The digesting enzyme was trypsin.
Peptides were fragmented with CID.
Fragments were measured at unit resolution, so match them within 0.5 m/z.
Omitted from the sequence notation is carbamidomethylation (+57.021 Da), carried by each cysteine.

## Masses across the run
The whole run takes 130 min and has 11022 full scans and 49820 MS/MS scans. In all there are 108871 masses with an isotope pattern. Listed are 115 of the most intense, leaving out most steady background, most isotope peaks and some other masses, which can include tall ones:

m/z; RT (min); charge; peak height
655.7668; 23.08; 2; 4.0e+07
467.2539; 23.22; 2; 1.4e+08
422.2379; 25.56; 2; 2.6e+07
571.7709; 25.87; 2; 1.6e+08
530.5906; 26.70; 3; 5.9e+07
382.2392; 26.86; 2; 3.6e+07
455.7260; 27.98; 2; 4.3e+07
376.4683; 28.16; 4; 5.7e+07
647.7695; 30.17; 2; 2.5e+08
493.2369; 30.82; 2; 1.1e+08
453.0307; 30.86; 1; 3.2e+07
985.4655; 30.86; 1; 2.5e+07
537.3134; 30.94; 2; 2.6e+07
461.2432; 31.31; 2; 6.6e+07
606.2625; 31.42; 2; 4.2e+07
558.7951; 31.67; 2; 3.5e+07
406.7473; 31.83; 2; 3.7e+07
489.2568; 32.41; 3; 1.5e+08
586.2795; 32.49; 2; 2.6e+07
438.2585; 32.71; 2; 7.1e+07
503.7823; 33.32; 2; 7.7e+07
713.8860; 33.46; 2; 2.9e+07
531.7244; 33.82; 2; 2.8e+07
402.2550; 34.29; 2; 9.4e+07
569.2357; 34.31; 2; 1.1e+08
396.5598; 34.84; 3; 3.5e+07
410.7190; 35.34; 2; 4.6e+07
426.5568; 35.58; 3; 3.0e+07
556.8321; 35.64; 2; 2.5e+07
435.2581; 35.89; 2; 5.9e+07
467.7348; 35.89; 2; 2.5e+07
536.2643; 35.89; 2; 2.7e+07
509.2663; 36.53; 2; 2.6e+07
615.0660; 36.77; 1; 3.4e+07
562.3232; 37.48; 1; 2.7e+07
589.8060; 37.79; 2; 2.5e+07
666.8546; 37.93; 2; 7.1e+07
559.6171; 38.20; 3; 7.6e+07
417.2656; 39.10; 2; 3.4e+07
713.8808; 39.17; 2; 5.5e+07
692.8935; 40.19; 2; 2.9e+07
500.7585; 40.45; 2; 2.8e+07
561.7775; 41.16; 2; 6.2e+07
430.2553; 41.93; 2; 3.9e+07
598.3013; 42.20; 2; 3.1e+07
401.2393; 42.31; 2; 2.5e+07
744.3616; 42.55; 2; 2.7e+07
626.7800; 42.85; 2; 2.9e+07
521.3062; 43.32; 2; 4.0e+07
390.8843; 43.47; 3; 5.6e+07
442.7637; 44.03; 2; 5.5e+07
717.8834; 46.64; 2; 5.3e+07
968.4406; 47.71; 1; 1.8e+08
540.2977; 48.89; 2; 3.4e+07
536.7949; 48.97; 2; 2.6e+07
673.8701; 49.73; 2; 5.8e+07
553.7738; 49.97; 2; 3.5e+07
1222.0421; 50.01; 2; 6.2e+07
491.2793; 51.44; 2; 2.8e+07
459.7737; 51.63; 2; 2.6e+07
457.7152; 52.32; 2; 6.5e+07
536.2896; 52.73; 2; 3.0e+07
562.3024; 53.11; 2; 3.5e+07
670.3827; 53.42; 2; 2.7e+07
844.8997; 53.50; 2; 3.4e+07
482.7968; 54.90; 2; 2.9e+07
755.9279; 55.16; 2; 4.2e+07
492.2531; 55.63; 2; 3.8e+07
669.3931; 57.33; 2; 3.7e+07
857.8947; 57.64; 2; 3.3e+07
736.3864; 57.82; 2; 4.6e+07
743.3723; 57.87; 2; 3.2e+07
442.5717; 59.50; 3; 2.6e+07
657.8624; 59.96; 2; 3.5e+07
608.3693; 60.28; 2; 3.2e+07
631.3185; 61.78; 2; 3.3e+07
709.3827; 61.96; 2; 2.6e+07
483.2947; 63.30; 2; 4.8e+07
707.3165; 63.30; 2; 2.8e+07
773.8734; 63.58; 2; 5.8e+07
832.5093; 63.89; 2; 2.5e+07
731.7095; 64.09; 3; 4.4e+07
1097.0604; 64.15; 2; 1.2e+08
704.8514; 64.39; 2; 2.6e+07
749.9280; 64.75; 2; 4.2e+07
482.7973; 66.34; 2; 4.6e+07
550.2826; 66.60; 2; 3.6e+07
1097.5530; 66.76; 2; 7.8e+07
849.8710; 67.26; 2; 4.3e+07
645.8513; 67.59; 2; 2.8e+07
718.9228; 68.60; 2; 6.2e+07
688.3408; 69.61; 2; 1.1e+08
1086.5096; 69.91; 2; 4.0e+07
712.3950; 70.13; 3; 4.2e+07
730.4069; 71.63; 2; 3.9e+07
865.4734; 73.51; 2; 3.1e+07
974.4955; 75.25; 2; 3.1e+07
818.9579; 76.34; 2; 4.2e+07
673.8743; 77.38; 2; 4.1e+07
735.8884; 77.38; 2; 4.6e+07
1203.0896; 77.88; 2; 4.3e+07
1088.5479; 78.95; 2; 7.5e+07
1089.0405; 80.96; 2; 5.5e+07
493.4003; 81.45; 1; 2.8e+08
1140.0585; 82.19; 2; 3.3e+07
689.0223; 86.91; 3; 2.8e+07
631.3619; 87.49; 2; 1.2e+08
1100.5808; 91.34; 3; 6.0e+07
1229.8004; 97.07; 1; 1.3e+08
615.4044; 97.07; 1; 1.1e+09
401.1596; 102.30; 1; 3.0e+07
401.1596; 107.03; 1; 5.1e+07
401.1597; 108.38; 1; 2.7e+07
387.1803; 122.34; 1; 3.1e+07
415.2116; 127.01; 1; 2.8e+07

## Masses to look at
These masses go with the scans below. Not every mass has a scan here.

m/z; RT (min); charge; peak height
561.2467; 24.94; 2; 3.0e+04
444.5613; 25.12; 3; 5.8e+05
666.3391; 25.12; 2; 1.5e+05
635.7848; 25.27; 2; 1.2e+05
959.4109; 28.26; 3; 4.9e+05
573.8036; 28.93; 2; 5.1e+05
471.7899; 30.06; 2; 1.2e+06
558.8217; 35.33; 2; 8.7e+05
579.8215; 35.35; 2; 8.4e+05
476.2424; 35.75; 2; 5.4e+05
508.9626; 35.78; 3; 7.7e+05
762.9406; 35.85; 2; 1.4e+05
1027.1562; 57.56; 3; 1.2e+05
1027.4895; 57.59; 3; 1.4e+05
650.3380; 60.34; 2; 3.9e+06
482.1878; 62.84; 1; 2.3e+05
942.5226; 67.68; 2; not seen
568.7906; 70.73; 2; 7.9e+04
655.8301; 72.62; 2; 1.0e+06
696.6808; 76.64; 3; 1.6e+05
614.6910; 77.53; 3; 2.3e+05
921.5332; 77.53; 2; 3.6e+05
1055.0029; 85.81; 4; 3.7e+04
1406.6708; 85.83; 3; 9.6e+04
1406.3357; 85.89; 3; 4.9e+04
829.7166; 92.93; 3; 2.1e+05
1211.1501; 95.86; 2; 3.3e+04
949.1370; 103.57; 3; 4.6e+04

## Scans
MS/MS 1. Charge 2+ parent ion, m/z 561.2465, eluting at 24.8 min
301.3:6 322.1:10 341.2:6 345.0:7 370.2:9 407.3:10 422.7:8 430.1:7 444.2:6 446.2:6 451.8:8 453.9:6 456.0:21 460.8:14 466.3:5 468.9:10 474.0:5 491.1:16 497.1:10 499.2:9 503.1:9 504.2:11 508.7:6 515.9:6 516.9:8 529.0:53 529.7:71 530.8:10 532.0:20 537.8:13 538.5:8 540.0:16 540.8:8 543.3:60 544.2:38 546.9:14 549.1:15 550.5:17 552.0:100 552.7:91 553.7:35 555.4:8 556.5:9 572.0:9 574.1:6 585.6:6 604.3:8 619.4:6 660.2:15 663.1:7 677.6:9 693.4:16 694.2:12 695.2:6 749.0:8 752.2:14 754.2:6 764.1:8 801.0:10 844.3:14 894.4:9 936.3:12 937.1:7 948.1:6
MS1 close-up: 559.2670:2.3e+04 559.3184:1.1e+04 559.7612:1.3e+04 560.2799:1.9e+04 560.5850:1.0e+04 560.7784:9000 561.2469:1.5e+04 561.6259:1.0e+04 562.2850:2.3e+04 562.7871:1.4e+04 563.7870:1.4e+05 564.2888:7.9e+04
Labelled peaks: nothing assigned
Assignment: none found

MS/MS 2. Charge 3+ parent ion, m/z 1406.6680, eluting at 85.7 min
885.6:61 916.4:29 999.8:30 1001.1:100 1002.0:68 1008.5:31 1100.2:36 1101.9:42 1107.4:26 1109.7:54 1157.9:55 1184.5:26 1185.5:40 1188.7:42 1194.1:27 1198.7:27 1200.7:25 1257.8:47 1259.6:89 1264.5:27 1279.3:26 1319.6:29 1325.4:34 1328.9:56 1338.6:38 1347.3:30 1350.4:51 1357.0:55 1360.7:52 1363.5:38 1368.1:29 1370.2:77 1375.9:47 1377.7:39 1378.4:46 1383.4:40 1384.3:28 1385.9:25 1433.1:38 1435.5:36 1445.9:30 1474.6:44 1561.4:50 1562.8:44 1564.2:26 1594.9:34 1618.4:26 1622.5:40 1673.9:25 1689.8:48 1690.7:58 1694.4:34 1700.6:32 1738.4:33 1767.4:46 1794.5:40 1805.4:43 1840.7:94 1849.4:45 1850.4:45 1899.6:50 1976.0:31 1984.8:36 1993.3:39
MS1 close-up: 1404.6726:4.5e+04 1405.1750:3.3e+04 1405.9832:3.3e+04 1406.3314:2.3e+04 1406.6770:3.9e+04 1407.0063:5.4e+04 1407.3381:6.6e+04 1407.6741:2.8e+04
Labelled peaks: y10 = 1185.5, y13 = 1561.4, y14 = 1689.8, y19++ = 1101.9, y21++ = 1194.1, y22++ = 1259.6, y27++ = 1564.2, y29++ = 1694.4, b12 = 1377.7, b16++ = 916.4, b18++ = 1008.5, b20++ = 1109.7, b21++ = 1157.9, b33++ = 1849.4, b35++ = 1993.3, y12 or b13 = 1474.6, y14 isotope = 1690.7
Assignment: EVIEAMASFNERPLIMALSN[+0.9840]PTLQSECTAEEAYTWSK (very weak); or EVIEAMASFNERPLIMALSNPTLQSECTAEEAYTWSK at M+1 (very weak); or EVIEAMASFNERPLIMALSNPTLQ[+0.9840]SECTAEEAYTWSK (very weak)

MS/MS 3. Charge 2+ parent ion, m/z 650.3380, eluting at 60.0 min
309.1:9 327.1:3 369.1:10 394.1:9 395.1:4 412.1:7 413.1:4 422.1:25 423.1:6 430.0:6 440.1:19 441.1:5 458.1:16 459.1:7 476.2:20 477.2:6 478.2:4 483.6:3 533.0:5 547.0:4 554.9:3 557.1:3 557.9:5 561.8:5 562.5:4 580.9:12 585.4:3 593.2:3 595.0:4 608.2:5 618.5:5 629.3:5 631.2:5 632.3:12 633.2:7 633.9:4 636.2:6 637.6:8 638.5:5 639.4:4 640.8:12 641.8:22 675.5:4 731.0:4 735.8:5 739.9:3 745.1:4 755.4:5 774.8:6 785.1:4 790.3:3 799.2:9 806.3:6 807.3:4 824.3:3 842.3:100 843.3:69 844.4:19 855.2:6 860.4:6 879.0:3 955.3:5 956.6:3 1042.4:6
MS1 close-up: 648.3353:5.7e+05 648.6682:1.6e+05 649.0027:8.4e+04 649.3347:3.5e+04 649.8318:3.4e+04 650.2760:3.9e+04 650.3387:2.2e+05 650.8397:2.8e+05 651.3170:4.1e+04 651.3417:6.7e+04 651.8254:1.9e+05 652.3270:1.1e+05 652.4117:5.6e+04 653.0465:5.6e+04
Labelled peaks: y3 = 476.2, y7 = 842.3, y7++ = 422.1, y9 = 1042.4, b5 = 458.1, y5-NH3 = 629.3, b4-H2O = 327.1, b5-H2O = 440.1, b7-H2O = 636.2, b9-H2O = 806.3, b5-H2O isotope = 441.1, y3 isotope = 477.2, b9-H2O isotope = 807.3, y7 isotope = 843.3
Assignment: EGASLPVGLWDR (very strong)

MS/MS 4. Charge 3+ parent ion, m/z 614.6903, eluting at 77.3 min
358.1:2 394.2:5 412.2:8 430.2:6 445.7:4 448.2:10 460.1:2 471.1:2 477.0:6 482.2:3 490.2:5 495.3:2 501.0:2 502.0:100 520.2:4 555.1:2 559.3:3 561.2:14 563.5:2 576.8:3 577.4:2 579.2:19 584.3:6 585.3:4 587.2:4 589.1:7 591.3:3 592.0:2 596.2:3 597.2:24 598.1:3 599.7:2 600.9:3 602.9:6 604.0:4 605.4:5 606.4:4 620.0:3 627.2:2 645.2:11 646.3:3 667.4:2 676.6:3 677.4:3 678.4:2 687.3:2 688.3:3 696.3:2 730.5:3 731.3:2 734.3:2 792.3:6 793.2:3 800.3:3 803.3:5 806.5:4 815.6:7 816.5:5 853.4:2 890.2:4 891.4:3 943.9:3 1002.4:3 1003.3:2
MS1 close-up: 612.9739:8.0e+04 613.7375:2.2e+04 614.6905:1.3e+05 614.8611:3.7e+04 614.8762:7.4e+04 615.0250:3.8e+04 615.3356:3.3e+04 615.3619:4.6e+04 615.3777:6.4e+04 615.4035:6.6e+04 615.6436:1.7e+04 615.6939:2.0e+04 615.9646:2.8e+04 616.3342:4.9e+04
Labelled peaks: y4 = 490.2, y5 = 589.1, y6 = 688.3, y7 = 803.3, y8 = 890.2, b5 = 482.2, b10 = 853.4
Assignment: VIGIVSGVAGVSDVVETLK (strong)

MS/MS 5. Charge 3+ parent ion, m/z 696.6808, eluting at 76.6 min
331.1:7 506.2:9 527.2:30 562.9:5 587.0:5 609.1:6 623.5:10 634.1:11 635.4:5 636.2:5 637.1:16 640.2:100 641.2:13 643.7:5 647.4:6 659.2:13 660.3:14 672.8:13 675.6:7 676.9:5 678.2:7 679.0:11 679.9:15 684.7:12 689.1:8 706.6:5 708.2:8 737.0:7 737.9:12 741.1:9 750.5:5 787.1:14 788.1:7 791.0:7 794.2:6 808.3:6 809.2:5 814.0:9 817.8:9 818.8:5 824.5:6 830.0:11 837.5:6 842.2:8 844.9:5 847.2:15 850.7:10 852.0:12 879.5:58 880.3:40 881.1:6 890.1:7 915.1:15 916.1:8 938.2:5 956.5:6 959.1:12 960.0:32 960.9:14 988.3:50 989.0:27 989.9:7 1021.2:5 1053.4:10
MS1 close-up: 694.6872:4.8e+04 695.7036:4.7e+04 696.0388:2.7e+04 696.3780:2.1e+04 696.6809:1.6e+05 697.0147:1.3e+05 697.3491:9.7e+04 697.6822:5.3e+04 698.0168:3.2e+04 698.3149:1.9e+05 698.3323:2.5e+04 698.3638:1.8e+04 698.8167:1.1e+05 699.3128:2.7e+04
Labelled peaks: y5 = 660.3, y11++ = 672.8, y13++ = 787.1, y15++ = 879.5, y16+++ = 640.2, y17++ = 988.3, y17+++ = 659.2, b3 = 331.1, b16++ = 915.1, b15++ or y14++ = 850.7
Assignment: LGCGQVEELIEEARDELK (strong)

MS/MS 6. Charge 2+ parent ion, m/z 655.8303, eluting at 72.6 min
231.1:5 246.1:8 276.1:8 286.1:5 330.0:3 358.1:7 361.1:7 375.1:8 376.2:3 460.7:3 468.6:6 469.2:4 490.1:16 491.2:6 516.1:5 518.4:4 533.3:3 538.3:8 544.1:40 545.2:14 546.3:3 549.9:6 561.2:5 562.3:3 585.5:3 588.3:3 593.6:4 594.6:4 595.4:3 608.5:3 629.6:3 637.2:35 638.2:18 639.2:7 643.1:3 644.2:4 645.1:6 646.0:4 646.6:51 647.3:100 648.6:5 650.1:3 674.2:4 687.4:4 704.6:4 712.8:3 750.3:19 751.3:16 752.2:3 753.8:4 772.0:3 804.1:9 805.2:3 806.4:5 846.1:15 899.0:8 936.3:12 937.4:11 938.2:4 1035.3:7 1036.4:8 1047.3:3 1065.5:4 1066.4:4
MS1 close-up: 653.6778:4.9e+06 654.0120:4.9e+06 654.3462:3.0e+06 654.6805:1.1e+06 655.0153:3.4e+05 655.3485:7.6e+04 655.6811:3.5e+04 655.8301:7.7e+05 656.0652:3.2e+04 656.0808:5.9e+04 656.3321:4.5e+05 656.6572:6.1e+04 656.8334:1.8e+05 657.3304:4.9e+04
Labelled peaks: y2 = 246.1, y3 = 361.1, y4 = 490.1, y5 = 637.2, y6 = 750.3, y7 = 936.3, b2 = 276.1, b3 = 375.1, b4 = 561.2, b5 = 674.2, b8 = 1065.5, b3-NH3 = 358.1, b4-NH3 = 544.1, precursor-H2O++ = 646.6, b3 isotope = 376.2, y4 isotope = 491.2, b4-NH3 isotope = 545.2, y5 isotope = 638.2, b8 isotope = 1066.4
Assignment: QFVWLFEDAR (very strong)

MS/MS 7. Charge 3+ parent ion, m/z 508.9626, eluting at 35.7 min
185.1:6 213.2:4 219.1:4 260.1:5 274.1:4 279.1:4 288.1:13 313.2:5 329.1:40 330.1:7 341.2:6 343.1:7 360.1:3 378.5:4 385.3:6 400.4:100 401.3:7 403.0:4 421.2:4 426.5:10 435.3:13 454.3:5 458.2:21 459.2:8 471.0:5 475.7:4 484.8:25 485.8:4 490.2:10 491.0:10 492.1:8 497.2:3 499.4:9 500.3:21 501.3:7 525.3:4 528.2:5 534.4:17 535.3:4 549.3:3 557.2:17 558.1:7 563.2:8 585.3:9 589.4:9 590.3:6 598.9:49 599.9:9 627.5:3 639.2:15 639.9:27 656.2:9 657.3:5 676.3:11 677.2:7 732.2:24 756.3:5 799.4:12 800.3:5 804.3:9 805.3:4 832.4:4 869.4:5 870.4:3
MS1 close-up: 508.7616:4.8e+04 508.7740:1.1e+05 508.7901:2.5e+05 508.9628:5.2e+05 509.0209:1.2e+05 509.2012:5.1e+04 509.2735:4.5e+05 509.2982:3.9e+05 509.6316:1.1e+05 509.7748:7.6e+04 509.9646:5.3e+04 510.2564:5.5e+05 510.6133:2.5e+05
Labelled peaks: y3 = 329.1, y4 = 458.2, y5 = 557.2, y6 = 656.2, y7++ = 385.3, b7 = 756.3, b8 = 869.4, b8++ = 435.3, b9++ = 484.8, b10++ = 534.4, b11++ = 598.9, b13++ = 676.3, y6-NH3 = 639.2, y4 isotope = 459.2, y5 isotope = 558.1, y6 isotope = 657.3, b8 isotope = 870.4
Assignment: LKQEGSIIVVEGPR (very strong)

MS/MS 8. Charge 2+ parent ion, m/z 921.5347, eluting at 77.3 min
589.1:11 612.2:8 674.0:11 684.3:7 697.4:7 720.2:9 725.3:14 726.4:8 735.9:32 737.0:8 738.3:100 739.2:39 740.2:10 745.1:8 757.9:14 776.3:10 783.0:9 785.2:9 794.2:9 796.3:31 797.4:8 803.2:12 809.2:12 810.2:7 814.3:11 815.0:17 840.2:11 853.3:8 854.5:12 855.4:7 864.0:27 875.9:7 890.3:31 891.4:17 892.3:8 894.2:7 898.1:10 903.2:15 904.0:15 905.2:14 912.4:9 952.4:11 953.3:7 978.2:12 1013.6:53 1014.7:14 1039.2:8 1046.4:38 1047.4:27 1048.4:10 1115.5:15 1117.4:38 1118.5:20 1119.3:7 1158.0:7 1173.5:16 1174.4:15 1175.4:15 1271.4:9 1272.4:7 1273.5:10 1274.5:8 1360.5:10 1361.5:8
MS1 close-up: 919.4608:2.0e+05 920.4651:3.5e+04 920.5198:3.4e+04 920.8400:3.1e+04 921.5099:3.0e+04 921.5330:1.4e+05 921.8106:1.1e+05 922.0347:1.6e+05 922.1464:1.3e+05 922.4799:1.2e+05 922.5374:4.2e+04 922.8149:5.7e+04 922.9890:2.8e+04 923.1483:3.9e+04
Same neutral mass as scan 4, at another charge and at about the same time. Shared peaks include scan 4's b10, y5, y7 and y8.
Labelled peaks: y5 = 589.1, y7 = 803.2, y8 = 890.3, y10 = 1046.4, y11 = 1117.4, y13 = 1273.5, y14 = 1360.5, b8 = 725.3, b9 = 796.3, b10 = 853.3, b11 = 952.4, a8 = 697.4, precursor-H2O++ = 912.4, b8 isotope = 726.4, b9 isotope = 797.4, y8 isotope = 891.4, b11 isotope = 953.3, y10 isotope = 1047.4, y11 isotope = 1118.5, y13 isotope = 1274.5, y14 isotope = 1361.5
Assignment: VIGIVSGVAGVSDVVETLK (very strong)

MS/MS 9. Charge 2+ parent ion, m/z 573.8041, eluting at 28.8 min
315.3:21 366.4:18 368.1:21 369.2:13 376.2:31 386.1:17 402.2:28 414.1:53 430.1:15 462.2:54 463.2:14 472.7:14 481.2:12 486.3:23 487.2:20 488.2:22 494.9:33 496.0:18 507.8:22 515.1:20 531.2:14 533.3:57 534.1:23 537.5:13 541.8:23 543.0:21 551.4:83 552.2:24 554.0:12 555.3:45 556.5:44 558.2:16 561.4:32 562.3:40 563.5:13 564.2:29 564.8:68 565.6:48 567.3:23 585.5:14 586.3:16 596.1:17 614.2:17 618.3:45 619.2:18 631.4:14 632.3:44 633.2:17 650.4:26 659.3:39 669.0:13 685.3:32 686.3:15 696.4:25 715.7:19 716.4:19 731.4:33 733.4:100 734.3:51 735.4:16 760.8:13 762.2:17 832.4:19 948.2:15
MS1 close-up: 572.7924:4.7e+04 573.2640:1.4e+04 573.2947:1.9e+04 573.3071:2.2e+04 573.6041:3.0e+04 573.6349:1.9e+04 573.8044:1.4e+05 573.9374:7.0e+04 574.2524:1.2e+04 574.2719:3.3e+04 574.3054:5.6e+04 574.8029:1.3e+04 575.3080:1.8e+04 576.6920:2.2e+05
Labelled peaks: y4 = 462.2, y5 = 533.3, y6 = 632.3, y7 = 733.4, y8 = 832.4, b5 = 414.1, b8 = 685.3, y7-NH3 = 716.4, a5 = 386.1, precursor-H2O++ = 564.8, y4 isotope = 463.2, y5 isotope = 534.1, y6 isotope = 633.2, b8 isotope = 686.3, y7 isotope = 734.3
Assignment: AGADVTVASVEK (strong)

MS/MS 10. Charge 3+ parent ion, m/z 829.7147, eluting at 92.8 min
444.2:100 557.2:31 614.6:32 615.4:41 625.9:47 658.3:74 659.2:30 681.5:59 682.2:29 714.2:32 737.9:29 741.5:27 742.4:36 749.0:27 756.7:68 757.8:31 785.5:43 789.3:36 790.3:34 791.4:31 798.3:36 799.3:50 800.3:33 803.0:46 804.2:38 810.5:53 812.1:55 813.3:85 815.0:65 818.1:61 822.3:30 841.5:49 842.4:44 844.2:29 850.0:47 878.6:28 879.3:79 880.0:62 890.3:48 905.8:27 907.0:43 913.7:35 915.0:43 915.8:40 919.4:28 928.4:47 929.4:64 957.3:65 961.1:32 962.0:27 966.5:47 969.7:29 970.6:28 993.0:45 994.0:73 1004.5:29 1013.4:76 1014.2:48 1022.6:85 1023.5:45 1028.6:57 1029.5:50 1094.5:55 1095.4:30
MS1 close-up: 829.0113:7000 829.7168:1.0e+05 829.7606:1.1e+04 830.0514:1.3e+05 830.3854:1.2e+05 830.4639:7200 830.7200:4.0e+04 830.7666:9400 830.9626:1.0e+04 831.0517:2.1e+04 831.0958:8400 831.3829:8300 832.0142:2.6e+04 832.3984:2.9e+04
Labelled peaks: y4 = 444.2, y5 = 557.2, y6 = 658.3, y7 = 789.3, y8 = 890.3, y11++ = 614.6, y13++ = 756.7, y14++ = 822.3, y15++ = 878.6, y16++ = 928.4, y17++ = 993.0, y18++ = 1028.6, b8 = 844.2, b14++ = 799.3, b15++ = 850.0, b18++ = 1022.6, y16-H2O++ = 919.4, y6 isotope = 659.2
Assignment: GNEMAEVLMDFPQLTMTLPDGR with a sodium ion in place of a proton (+21.982 Da); the site is not settled (strong)

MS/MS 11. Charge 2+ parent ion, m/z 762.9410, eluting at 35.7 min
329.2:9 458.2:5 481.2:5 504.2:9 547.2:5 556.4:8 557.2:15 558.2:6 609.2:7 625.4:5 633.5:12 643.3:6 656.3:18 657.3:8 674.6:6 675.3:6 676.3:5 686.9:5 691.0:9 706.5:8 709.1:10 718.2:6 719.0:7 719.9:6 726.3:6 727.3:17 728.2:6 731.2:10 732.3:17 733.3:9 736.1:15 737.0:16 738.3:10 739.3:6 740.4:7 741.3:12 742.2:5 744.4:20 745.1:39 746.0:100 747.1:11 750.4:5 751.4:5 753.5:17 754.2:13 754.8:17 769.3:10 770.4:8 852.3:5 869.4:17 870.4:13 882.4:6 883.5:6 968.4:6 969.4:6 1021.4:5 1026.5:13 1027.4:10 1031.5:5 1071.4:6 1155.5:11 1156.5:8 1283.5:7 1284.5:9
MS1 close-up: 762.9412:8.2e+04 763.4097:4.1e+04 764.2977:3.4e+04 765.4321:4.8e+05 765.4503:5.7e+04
The same neutral mass as scan 7, at another charge and at about the same time. The peaks in common include that scan's b8, y3, y4, y5 and y6.
Labelled peaks: y3 = 329.2, y4 = 458.2, y5 = 557.2, y6 = 656.3, y7 = 769.3, y8 = 882.4, y9 = 969.4, y10 = 1026.5, y11 = 1155.5, y12 = 1283.5, y13++ = 706.5, b6 = 643.3, b8 = 869.4, b9 = 968.4, b4-H2O = 481.2, b6-H2O = 625.4, b7-H2O = 738.3, y5 isotope = 558.2, y6 isotope = 657.3, y10 isotope = 1027.4, y11 isotope = 1156.5
Assignment: LKQEGSIIVVEGPR (very strong)

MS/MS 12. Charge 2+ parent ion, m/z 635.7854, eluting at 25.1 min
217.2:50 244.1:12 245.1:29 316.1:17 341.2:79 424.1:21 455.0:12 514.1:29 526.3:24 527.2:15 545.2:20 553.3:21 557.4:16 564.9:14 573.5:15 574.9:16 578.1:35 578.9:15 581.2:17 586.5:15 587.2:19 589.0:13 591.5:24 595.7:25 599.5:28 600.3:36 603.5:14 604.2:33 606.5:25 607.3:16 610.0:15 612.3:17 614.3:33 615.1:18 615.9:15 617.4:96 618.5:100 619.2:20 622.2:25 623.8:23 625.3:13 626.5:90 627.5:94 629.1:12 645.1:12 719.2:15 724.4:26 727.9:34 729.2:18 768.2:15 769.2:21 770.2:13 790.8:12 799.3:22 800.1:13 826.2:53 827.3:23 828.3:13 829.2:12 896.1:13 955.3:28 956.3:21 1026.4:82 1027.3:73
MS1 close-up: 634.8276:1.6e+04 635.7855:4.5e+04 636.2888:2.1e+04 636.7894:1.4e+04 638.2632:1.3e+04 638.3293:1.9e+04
Labelled peaks: y3 = 424.1, y4 = 553.3, y6 = 769.2, y7 = 826.2, y8 = 955.3, y9 = 1026.4, b2 = 245.1, b3 = 316.1, y2-NH3 = 244.1, y5-H2O = 622.2, a2 = 217.2, precursor-H2O++ = 626.5, precursor-NH3++ = 627.5, y6 isotope = 770.2, y7 isotope = 827.3, y8 isotope = 956.3
Assignment: MIAEGESEYNK (very strong)

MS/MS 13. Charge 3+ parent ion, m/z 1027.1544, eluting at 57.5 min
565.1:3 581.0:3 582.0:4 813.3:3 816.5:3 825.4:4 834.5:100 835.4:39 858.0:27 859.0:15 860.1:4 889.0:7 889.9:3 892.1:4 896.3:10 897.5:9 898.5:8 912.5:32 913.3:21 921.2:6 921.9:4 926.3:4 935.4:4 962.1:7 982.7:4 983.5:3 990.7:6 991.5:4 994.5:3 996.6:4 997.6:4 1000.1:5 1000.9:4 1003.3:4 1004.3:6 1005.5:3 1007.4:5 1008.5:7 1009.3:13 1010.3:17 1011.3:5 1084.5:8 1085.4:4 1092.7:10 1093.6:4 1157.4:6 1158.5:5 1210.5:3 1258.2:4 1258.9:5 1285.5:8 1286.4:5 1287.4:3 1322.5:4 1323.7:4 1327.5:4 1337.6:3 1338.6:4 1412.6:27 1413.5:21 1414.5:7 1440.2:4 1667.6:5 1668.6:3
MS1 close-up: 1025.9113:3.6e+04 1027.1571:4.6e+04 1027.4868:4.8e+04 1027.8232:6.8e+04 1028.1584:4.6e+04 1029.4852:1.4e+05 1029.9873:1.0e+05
Labelled peaks: y5 = 565.1, y8 = 896.3, y9 = 1010.3, y10 = 1157.4, y12 = 1285.5, y16++ = 834.5, y18++ = 935.4, y21++ = 1084.5, b8 = 813.3, b9 = 912.5, b12 = 1210.5, b14 = 1412.6, b20++ = 962.1, b22++ = 1092.7, b25++ = 1258.2, b9 isotope = 913.3, y9 isotope = 1011.3, y10 isotope = 1158.5, y12 isotope = 1286.4, b14 isotope = 1413.5
Assignment: VSTVHSMAVLGQSDPPSTGAFNPAYADTMK (strong)

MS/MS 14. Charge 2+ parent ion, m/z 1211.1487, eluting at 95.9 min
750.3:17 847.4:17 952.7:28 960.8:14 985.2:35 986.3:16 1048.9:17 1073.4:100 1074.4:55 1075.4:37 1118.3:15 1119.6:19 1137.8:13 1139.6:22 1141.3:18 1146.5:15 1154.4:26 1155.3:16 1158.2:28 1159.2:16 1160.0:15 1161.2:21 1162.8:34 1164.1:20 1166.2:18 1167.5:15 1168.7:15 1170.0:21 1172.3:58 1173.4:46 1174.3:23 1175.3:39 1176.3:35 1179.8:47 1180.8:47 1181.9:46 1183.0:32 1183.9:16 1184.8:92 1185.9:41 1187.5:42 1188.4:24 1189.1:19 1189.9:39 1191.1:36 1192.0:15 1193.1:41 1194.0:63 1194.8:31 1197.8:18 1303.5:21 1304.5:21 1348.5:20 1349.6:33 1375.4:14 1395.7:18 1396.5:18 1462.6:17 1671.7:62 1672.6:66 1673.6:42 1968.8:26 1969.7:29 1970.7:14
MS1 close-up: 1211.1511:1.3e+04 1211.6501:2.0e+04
Labelled peaks: y8 = 1073.4, y9 = 1172.3, y10 = 1303.5, y14 = 1671.7, y17 = 1968.8, y17++ = 985.2, b7 = 750.3, b11 = 1118.3, b13 = 1348.5, b8 or y6 = 847.4, y9-H2O or y20++ = 1154.4, y8 isotope = 1074.4, y9 isotope = 1173.4, y10 isotope = 1304.5, y14 isotope = 1672.6, y17 isotope = 1969.7
Assignment: IPLEPSLPLSAMVPEWELPFR (strong)

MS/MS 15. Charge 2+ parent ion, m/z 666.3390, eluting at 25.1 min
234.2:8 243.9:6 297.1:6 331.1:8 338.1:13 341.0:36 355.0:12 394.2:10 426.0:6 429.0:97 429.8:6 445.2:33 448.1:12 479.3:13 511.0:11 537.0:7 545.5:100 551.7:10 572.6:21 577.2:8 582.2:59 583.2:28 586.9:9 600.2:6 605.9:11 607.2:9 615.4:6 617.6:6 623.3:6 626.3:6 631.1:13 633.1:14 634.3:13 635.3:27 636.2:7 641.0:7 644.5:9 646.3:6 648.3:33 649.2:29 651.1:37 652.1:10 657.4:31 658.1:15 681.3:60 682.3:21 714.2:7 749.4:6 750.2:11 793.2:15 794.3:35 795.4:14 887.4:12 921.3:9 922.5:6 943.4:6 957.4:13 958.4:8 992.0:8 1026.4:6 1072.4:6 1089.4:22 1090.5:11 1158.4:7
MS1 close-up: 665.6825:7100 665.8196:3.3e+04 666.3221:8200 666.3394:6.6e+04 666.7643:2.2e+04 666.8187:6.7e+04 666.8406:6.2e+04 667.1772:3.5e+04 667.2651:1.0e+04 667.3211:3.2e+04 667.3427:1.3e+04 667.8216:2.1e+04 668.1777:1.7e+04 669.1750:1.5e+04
Labelled peaks: y3 = 331.1, y4 = 445.2, y5 = 582.2, y6 = 681.3, y6++ = 341.0, y7 = 794.3, y8 = 957.4, y8++ = 479.3, b6 = 651.1, b7 = 750.2, b8 = 887.4, b6-H2O = 633.1, a6 = 623.3, precursor-H2O++ = 657.4, precursor-NH3++ = 658.1, y5 isotope = 583.2, b6 isotope = 652.1, y6 isotope = 682.3, y7 isotope = 795.4, y8 isotope = 958.4
Assignment: TSGEYLVHNGVR (very strong)

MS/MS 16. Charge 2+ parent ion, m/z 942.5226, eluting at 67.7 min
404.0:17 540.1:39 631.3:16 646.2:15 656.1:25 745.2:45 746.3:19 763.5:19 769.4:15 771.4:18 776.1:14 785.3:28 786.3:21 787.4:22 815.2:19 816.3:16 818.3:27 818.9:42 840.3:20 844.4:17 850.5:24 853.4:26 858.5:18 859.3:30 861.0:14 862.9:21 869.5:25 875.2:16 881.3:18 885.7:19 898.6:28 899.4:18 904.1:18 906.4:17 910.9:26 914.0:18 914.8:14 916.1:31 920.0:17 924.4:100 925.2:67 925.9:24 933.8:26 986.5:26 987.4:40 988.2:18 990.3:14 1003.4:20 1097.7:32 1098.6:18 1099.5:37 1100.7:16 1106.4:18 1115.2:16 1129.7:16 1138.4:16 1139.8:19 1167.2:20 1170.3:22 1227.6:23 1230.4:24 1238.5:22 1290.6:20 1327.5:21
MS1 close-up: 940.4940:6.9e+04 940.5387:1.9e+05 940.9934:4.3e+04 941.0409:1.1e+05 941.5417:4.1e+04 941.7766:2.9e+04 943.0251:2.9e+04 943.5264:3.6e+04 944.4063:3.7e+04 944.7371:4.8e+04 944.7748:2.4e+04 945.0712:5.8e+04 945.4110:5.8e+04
Labelled peaks: y6 = 631.3, y7 = 745.2, y8 = 858.5, y9 = 986.5, y10 = 1099.5, y11 = 1227.6, y15++ = 850.5, b7 = 785.3, y7 isotope = 746.3
Assignment: ALMNLNQIQLNNLSVAK (very strong)

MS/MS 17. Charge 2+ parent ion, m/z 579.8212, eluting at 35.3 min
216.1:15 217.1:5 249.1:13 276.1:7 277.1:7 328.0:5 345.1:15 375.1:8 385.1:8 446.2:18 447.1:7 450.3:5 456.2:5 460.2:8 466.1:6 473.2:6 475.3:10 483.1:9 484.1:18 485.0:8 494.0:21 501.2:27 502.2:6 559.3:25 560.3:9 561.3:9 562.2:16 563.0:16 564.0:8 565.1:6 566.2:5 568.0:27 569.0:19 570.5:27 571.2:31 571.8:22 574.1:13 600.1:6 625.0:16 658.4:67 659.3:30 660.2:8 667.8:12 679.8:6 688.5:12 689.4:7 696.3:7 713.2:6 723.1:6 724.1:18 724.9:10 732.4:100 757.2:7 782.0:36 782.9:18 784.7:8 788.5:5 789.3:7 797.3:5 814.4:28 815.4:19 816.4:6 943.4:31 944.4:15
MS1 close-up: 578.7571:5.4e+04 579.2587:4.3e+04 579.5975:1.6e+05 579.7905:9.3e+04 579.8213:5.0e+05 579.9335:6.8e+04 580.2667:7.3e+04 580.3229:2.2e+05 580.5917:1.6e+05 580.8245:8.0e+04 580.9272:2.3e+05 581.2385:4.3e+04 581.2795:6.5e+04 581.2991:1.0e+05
Labelled peaks: y2 = 276.1, y3 = 375.1, y4 = 446.2, y5 = 559.3, y6 = 658.4, y8 = 814.4, y9 = 943.4, b2 = 216.1, b3 = 345.1, b5 = 501.2, b6 = 600.1, b7 = 713.2, b3-NH3 = 328.0, b4-NH3 = 385.1, b5-H2O = 483.1, b5-NH3 = 484.1, b7-NH3 = 696.3, a5 = 473.2, precursor-H2O++ = 571.2, y4 isotope = 447.1, b5 isotope = 502.2, y5 isotope = 560.3, y6 isotope = 659.3, y8 isotope = 815.4, y9 isotope = 944.4
Assignment: TNEGVVLAVEK (very strong)

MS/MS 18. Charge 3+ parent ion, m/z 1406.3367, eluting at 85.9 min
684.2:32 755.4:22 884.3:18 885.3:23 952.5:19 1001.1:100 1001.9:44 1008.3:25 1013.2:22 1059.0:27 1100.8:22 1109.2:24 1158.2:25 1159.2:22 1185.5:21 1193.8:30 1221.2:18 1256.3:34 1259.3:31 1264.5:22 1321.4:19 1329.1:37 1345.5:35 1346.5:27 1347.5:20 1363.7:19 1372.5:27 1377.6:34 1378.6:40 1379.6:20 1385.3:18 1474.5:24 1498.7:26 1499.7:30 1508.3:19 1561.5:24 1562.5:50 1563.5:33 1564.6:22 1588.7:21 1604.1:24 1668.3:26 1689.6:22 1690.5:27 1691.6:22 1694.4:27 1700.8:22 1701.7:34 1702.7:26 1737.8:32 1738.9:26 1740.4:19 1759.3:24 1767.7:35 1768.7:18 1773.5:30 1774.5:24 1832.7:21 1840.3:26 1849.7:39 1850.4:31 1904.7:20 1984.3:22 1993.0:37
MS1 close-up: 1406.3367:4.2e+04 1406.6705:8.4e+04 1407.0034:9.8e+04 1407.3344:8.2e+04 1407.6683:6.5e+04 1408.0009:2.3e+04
Labelled peaks: y5 = 684.2, y6 = 755.4, y7 = 884.3, y8 = 1013.2, y10 = 1185.5, y11 = 1345.5, y12 = 1474.5, y13 = 1561.5, y14 = 1689.6, y17++ = 1001.1, y20++ = 1158.2, y21++ = 1193.8, y22++ = 1259.3, y26++ = 1498.7, y30++ = 1737.8, b12 = 1377.6, b15 = 1700.8, b18++ = 1008.3, b20++ = 1109.2, b23++ = 1264.5, b24++ = 1329.1, b32++ = 1767.7, b25++ or y24++ = 1372.5, y11 isotope = 1346.5, y14 isotope = 1690.5
Assignment: EVIEAMASFNERPLIMALSNPTLQSECTAEEAYTWSK (very strong)

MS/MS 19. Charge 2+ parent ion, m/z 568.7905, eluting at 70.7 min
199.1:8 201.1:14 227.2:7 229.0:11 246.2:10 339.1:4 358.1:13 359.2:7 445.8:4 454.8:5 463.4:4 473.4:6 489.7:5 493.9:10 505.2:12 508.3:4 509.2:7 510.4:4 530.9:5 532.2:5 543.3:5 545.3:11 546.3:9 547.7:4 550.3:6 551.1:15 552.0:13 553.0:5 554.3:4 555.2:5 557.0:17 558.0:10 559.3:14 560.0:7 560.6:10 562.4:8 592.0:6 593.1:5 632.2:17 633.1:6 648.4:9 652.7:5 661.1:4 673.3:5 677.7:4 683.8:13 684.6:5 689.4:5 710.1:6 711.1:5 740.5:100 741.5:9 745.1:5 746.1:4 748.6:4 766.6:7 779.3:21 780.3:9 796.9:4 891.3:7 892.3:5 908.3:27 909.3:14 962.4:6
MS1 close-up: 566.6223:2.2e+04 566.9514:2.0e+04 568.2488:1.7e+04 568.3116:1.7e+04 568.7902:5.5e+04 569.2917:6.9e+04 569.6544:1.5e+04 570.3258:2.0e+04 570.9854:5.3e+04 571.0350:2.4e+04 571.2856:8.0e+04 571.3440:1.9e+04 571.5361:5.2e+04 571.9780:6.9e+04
Labelled peaks: y2 = 246.2, y4 = 545.3, y5 = 632.2, y6 = 779.3, y7 = 908.3, b2 = 229.0, b3 = 358.1, b4 = 505.2, b5 = 592.0, b8 = 962.4, a2 = 201.1, y5 isotope = 633.1, y6 isotope = 780.3, y7 isotope = 909.3
Assignment: DIEFSWLAR (strong)

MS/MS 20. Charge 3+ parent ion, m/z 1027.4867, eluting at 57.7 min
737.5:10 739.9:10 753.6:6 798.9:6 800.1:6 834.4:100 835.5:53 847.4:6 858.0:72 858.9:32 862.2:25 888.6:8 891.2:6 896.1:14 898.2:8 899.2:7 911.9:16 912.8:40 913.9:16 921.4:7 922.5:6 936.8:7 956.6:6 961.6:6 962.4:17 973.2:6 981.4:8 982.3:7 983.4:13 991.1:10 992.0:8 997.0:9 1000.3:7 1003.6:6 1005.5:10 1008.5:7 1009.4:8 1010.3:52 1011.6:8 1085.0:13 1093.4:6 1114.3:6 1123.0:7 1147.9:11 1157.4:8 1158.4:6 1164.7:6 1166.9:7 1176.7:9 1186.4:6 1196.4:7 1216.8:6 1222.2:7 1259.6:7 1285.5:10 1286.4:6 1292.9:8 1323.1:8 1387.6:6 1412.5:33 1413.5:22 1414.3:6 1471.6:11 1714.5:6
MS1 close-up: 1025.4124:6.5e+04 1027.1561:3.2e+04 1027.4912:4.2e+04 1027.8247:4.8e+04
Labelled peaks: y9 = 1010.3, y10 = 1157.4, y12 = 1285.5, y14++ = 737.5, y16++ = 834.4, y21++ = 1085.0, b14 = 1412.5, b17++ = 847.4, b20++ = 962.4, b24++ = 1176.7, b18++ or y26+++ = 898.2, y10 isotope = 1158.4, y12 isotope = 1286.4, b14 isotope = 1413.5
Assignment: VSTVHSMAVLGQSDPPSTGAFNPAYADTMK at M+1 (weak); or VSTVHSMAVLGQ[+0.9840]SDPPSTGAFNPAYADTMK (very weak)
The 1 Da shift has two readings: isotope or deamidation.

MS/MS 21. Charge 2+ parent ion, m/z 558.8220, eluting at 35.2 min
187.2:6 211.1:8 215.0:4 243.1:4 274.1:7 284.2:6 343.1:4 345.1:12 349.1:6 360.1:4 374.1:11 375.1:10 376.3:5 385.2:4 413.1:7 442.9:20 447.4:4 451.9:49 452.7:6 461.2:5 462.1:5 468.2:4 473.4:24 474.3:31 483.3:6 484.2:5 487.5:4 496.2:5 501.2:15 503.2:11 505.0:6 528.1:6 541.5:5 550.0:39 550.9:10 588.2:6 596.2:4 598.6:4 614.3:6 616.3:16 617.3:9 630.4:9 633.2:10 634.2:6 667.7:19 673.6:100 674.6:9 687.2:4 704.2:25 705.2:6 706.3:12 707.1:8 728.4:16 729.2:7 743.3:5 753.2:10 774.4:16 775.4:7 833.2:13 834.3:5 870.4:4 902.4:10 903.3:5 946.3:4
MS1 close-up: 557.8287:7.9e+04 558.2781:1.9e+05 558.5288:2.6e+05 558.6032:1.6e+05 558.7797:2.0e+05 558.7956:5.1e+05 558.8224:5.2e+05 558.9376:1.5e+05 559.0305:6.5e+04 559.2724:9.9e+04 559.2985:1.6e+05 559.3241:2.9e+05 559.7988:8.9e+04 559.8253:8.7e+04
Labelled peaks: y2 = 274.1, y4 = 503.2, y5 = 616.3, y7 = 774.4, y8 = 902.4, y8++ = 451.9, b2 = 215.0, b3 = 343.1, b5 = 501.2, b6 = 614.3, b4-NH3 = 413.1, b5-H2O = 483.3, b6-H2O = 596.2, a2 = 187.2, precursor-H2O++ = 550.0, y7 isotope = 775.4, y8 isotope = 903.3
Assignment: TLQSAIQTVR (very strong)

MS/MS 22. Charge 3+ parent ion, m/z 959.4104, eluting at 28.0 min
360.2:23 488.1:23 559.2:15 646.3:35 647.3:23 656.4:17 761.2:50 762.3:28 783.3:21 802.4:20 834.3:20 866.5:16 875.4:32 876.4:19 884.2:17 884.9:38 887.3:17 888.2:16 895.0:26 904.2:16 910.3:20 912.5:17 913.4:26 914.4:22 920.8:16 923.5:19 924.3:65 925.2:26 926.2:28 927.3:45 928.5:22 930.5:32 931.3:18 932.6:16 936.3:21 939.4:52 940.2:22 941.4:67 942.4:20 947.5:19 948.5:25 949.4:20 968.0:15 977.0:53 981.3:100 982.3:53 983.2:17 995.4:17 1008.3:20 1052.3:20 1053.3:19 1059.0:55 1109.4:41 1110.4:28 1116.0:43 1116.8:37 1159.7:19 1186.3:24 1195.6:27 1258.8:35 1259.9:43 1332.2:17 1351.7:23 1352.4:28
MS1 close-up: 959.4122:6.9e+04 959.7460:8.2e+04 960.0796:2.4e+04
Labelled peaks: y3 = 360.2, y4 = 488.1, y5 = 559.2, y6 = 646.3, y7 = 761.2, y8 = 924.3, y9 = 981.3, y10 = 1052.3, y11 = 1109.4, y13++ = 656.4, y15++ = 802.4, y19++ = 995.4, y25+++ = 930.5, b7 = 887.3, b13++ = 783.3, b14++ = 834.3, b15++ = 884.2, b17++ = 948.5, b18++ = 977.0, b20++ = 1116.0, b21++ = 1159.7, b23++ = 1258.8, b25++ = 1351.7, b15-H2O++ = 875.4, b17-H2O++ = 939.4, b18-H2O++ = 968.0, y7 isotope = 762.3, y8 isotope = 925.2, y9 isotope = 982.3, y11 isotope = 1110.4
Assignment: SQEEQERPSSDYETTGAGYDSAQGQR (very strong)

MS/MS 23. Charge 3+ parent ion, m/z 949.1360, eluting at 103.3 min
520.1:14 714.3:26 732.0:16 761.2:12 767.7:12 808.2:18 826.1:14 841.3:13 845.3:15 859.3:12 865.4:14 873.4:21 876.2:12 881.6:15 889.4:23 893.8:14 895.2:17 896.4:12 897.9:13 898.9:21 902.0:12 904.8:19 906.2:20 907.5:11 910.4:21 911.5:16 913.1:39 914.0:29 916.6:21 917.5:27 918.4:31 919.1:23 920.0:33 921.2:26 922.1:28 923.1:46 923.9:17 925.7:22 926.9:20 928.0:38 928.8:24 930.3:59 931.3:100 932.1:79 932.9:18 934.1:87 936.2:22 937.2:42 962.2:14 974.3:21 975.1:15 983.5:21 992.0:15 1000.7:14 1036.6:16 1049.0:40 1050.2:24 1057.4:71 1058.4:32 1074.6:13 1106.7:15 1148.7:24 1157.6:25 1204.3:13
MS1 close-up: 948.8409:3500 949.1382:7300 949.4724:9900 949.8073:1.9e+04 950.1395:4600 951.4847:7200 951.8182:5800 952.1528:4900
Labelled peaks: y5 = 520.1, y7 = 761.2, y20++ = 1057.4, y22++ = 1157.6, b17++ or y17-H2O++ = 898.9, y11 or y22-H2O++ = 1148.7
Assignment: ASEMLTVIEGTLYAAFVSSNLQDGSNK (strong)

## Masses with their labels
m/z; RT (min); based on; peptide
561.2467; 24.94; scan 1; unassigned
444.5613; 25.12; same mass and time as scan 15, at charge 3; TSGEYLVHNGVR
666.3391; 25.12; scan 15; TSGEYLVHNGVR
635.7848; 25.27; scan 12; MIAEGESEYNK
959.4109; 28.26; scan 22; SQEEQERPSSDYETTGAGYDSAQGQR
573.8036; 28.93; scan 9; AGADVTVASVEK
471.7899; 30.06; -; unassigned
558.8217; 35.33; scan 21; TLQSAIQTVR
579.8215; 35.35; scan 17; TNEGVVLAVEK
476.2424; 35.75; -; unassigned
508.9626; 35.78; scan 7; LKQEGSIIVVEGPR
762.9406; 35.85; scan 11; LKQEGSIIVVEGPR
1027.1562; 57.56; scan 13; VSTVHSMAVLGQSDPPSTGAFNPAYADTMK
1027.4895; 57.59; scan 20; VSTVHSMAVLGQSDPPSTGAFNPAYADTMK at M+1 (only a guess)
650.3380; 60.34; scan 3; EGASLPVGLWDR
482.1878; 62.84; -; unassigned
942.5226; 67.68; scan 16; ALMNLNQIQLNNLSVAK
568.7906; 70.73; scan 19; DIEFSWLAR
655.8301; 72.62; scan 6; QFVWLFEDAR
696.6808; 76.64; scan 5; LGCGQVEELIEEARDELK
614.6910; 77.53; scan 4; VIGIVSGVAGVSDVVETLK
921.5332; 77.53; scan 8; VIGIVSGVAGVSDVVETLK
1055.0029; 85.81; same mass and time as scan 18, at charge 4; EVIEAMASFNERPLIMALSNPTLQSECTAEEAYTWSK
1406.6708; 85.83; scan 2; EVIEAMASFNERPLIMALSN[+0.9840]PTLQSECTAEEAYTWSK (only a guess)
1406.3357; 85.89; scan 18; EVIEAMASFNERPLIMALSNPTLQSECTAEEAYTWSK
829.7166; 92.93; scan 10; GNEMAEVLMDFPQLTMTLPDGR, carrying a sodium ion in place of a proton (+21.982 Da) at an undetermined site
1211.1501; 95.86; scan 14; IPLEPSLPLSAMVPEWELPFR
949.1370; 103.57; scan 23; ASEMLTVIEGTLYAAFVSSNLQDGSNK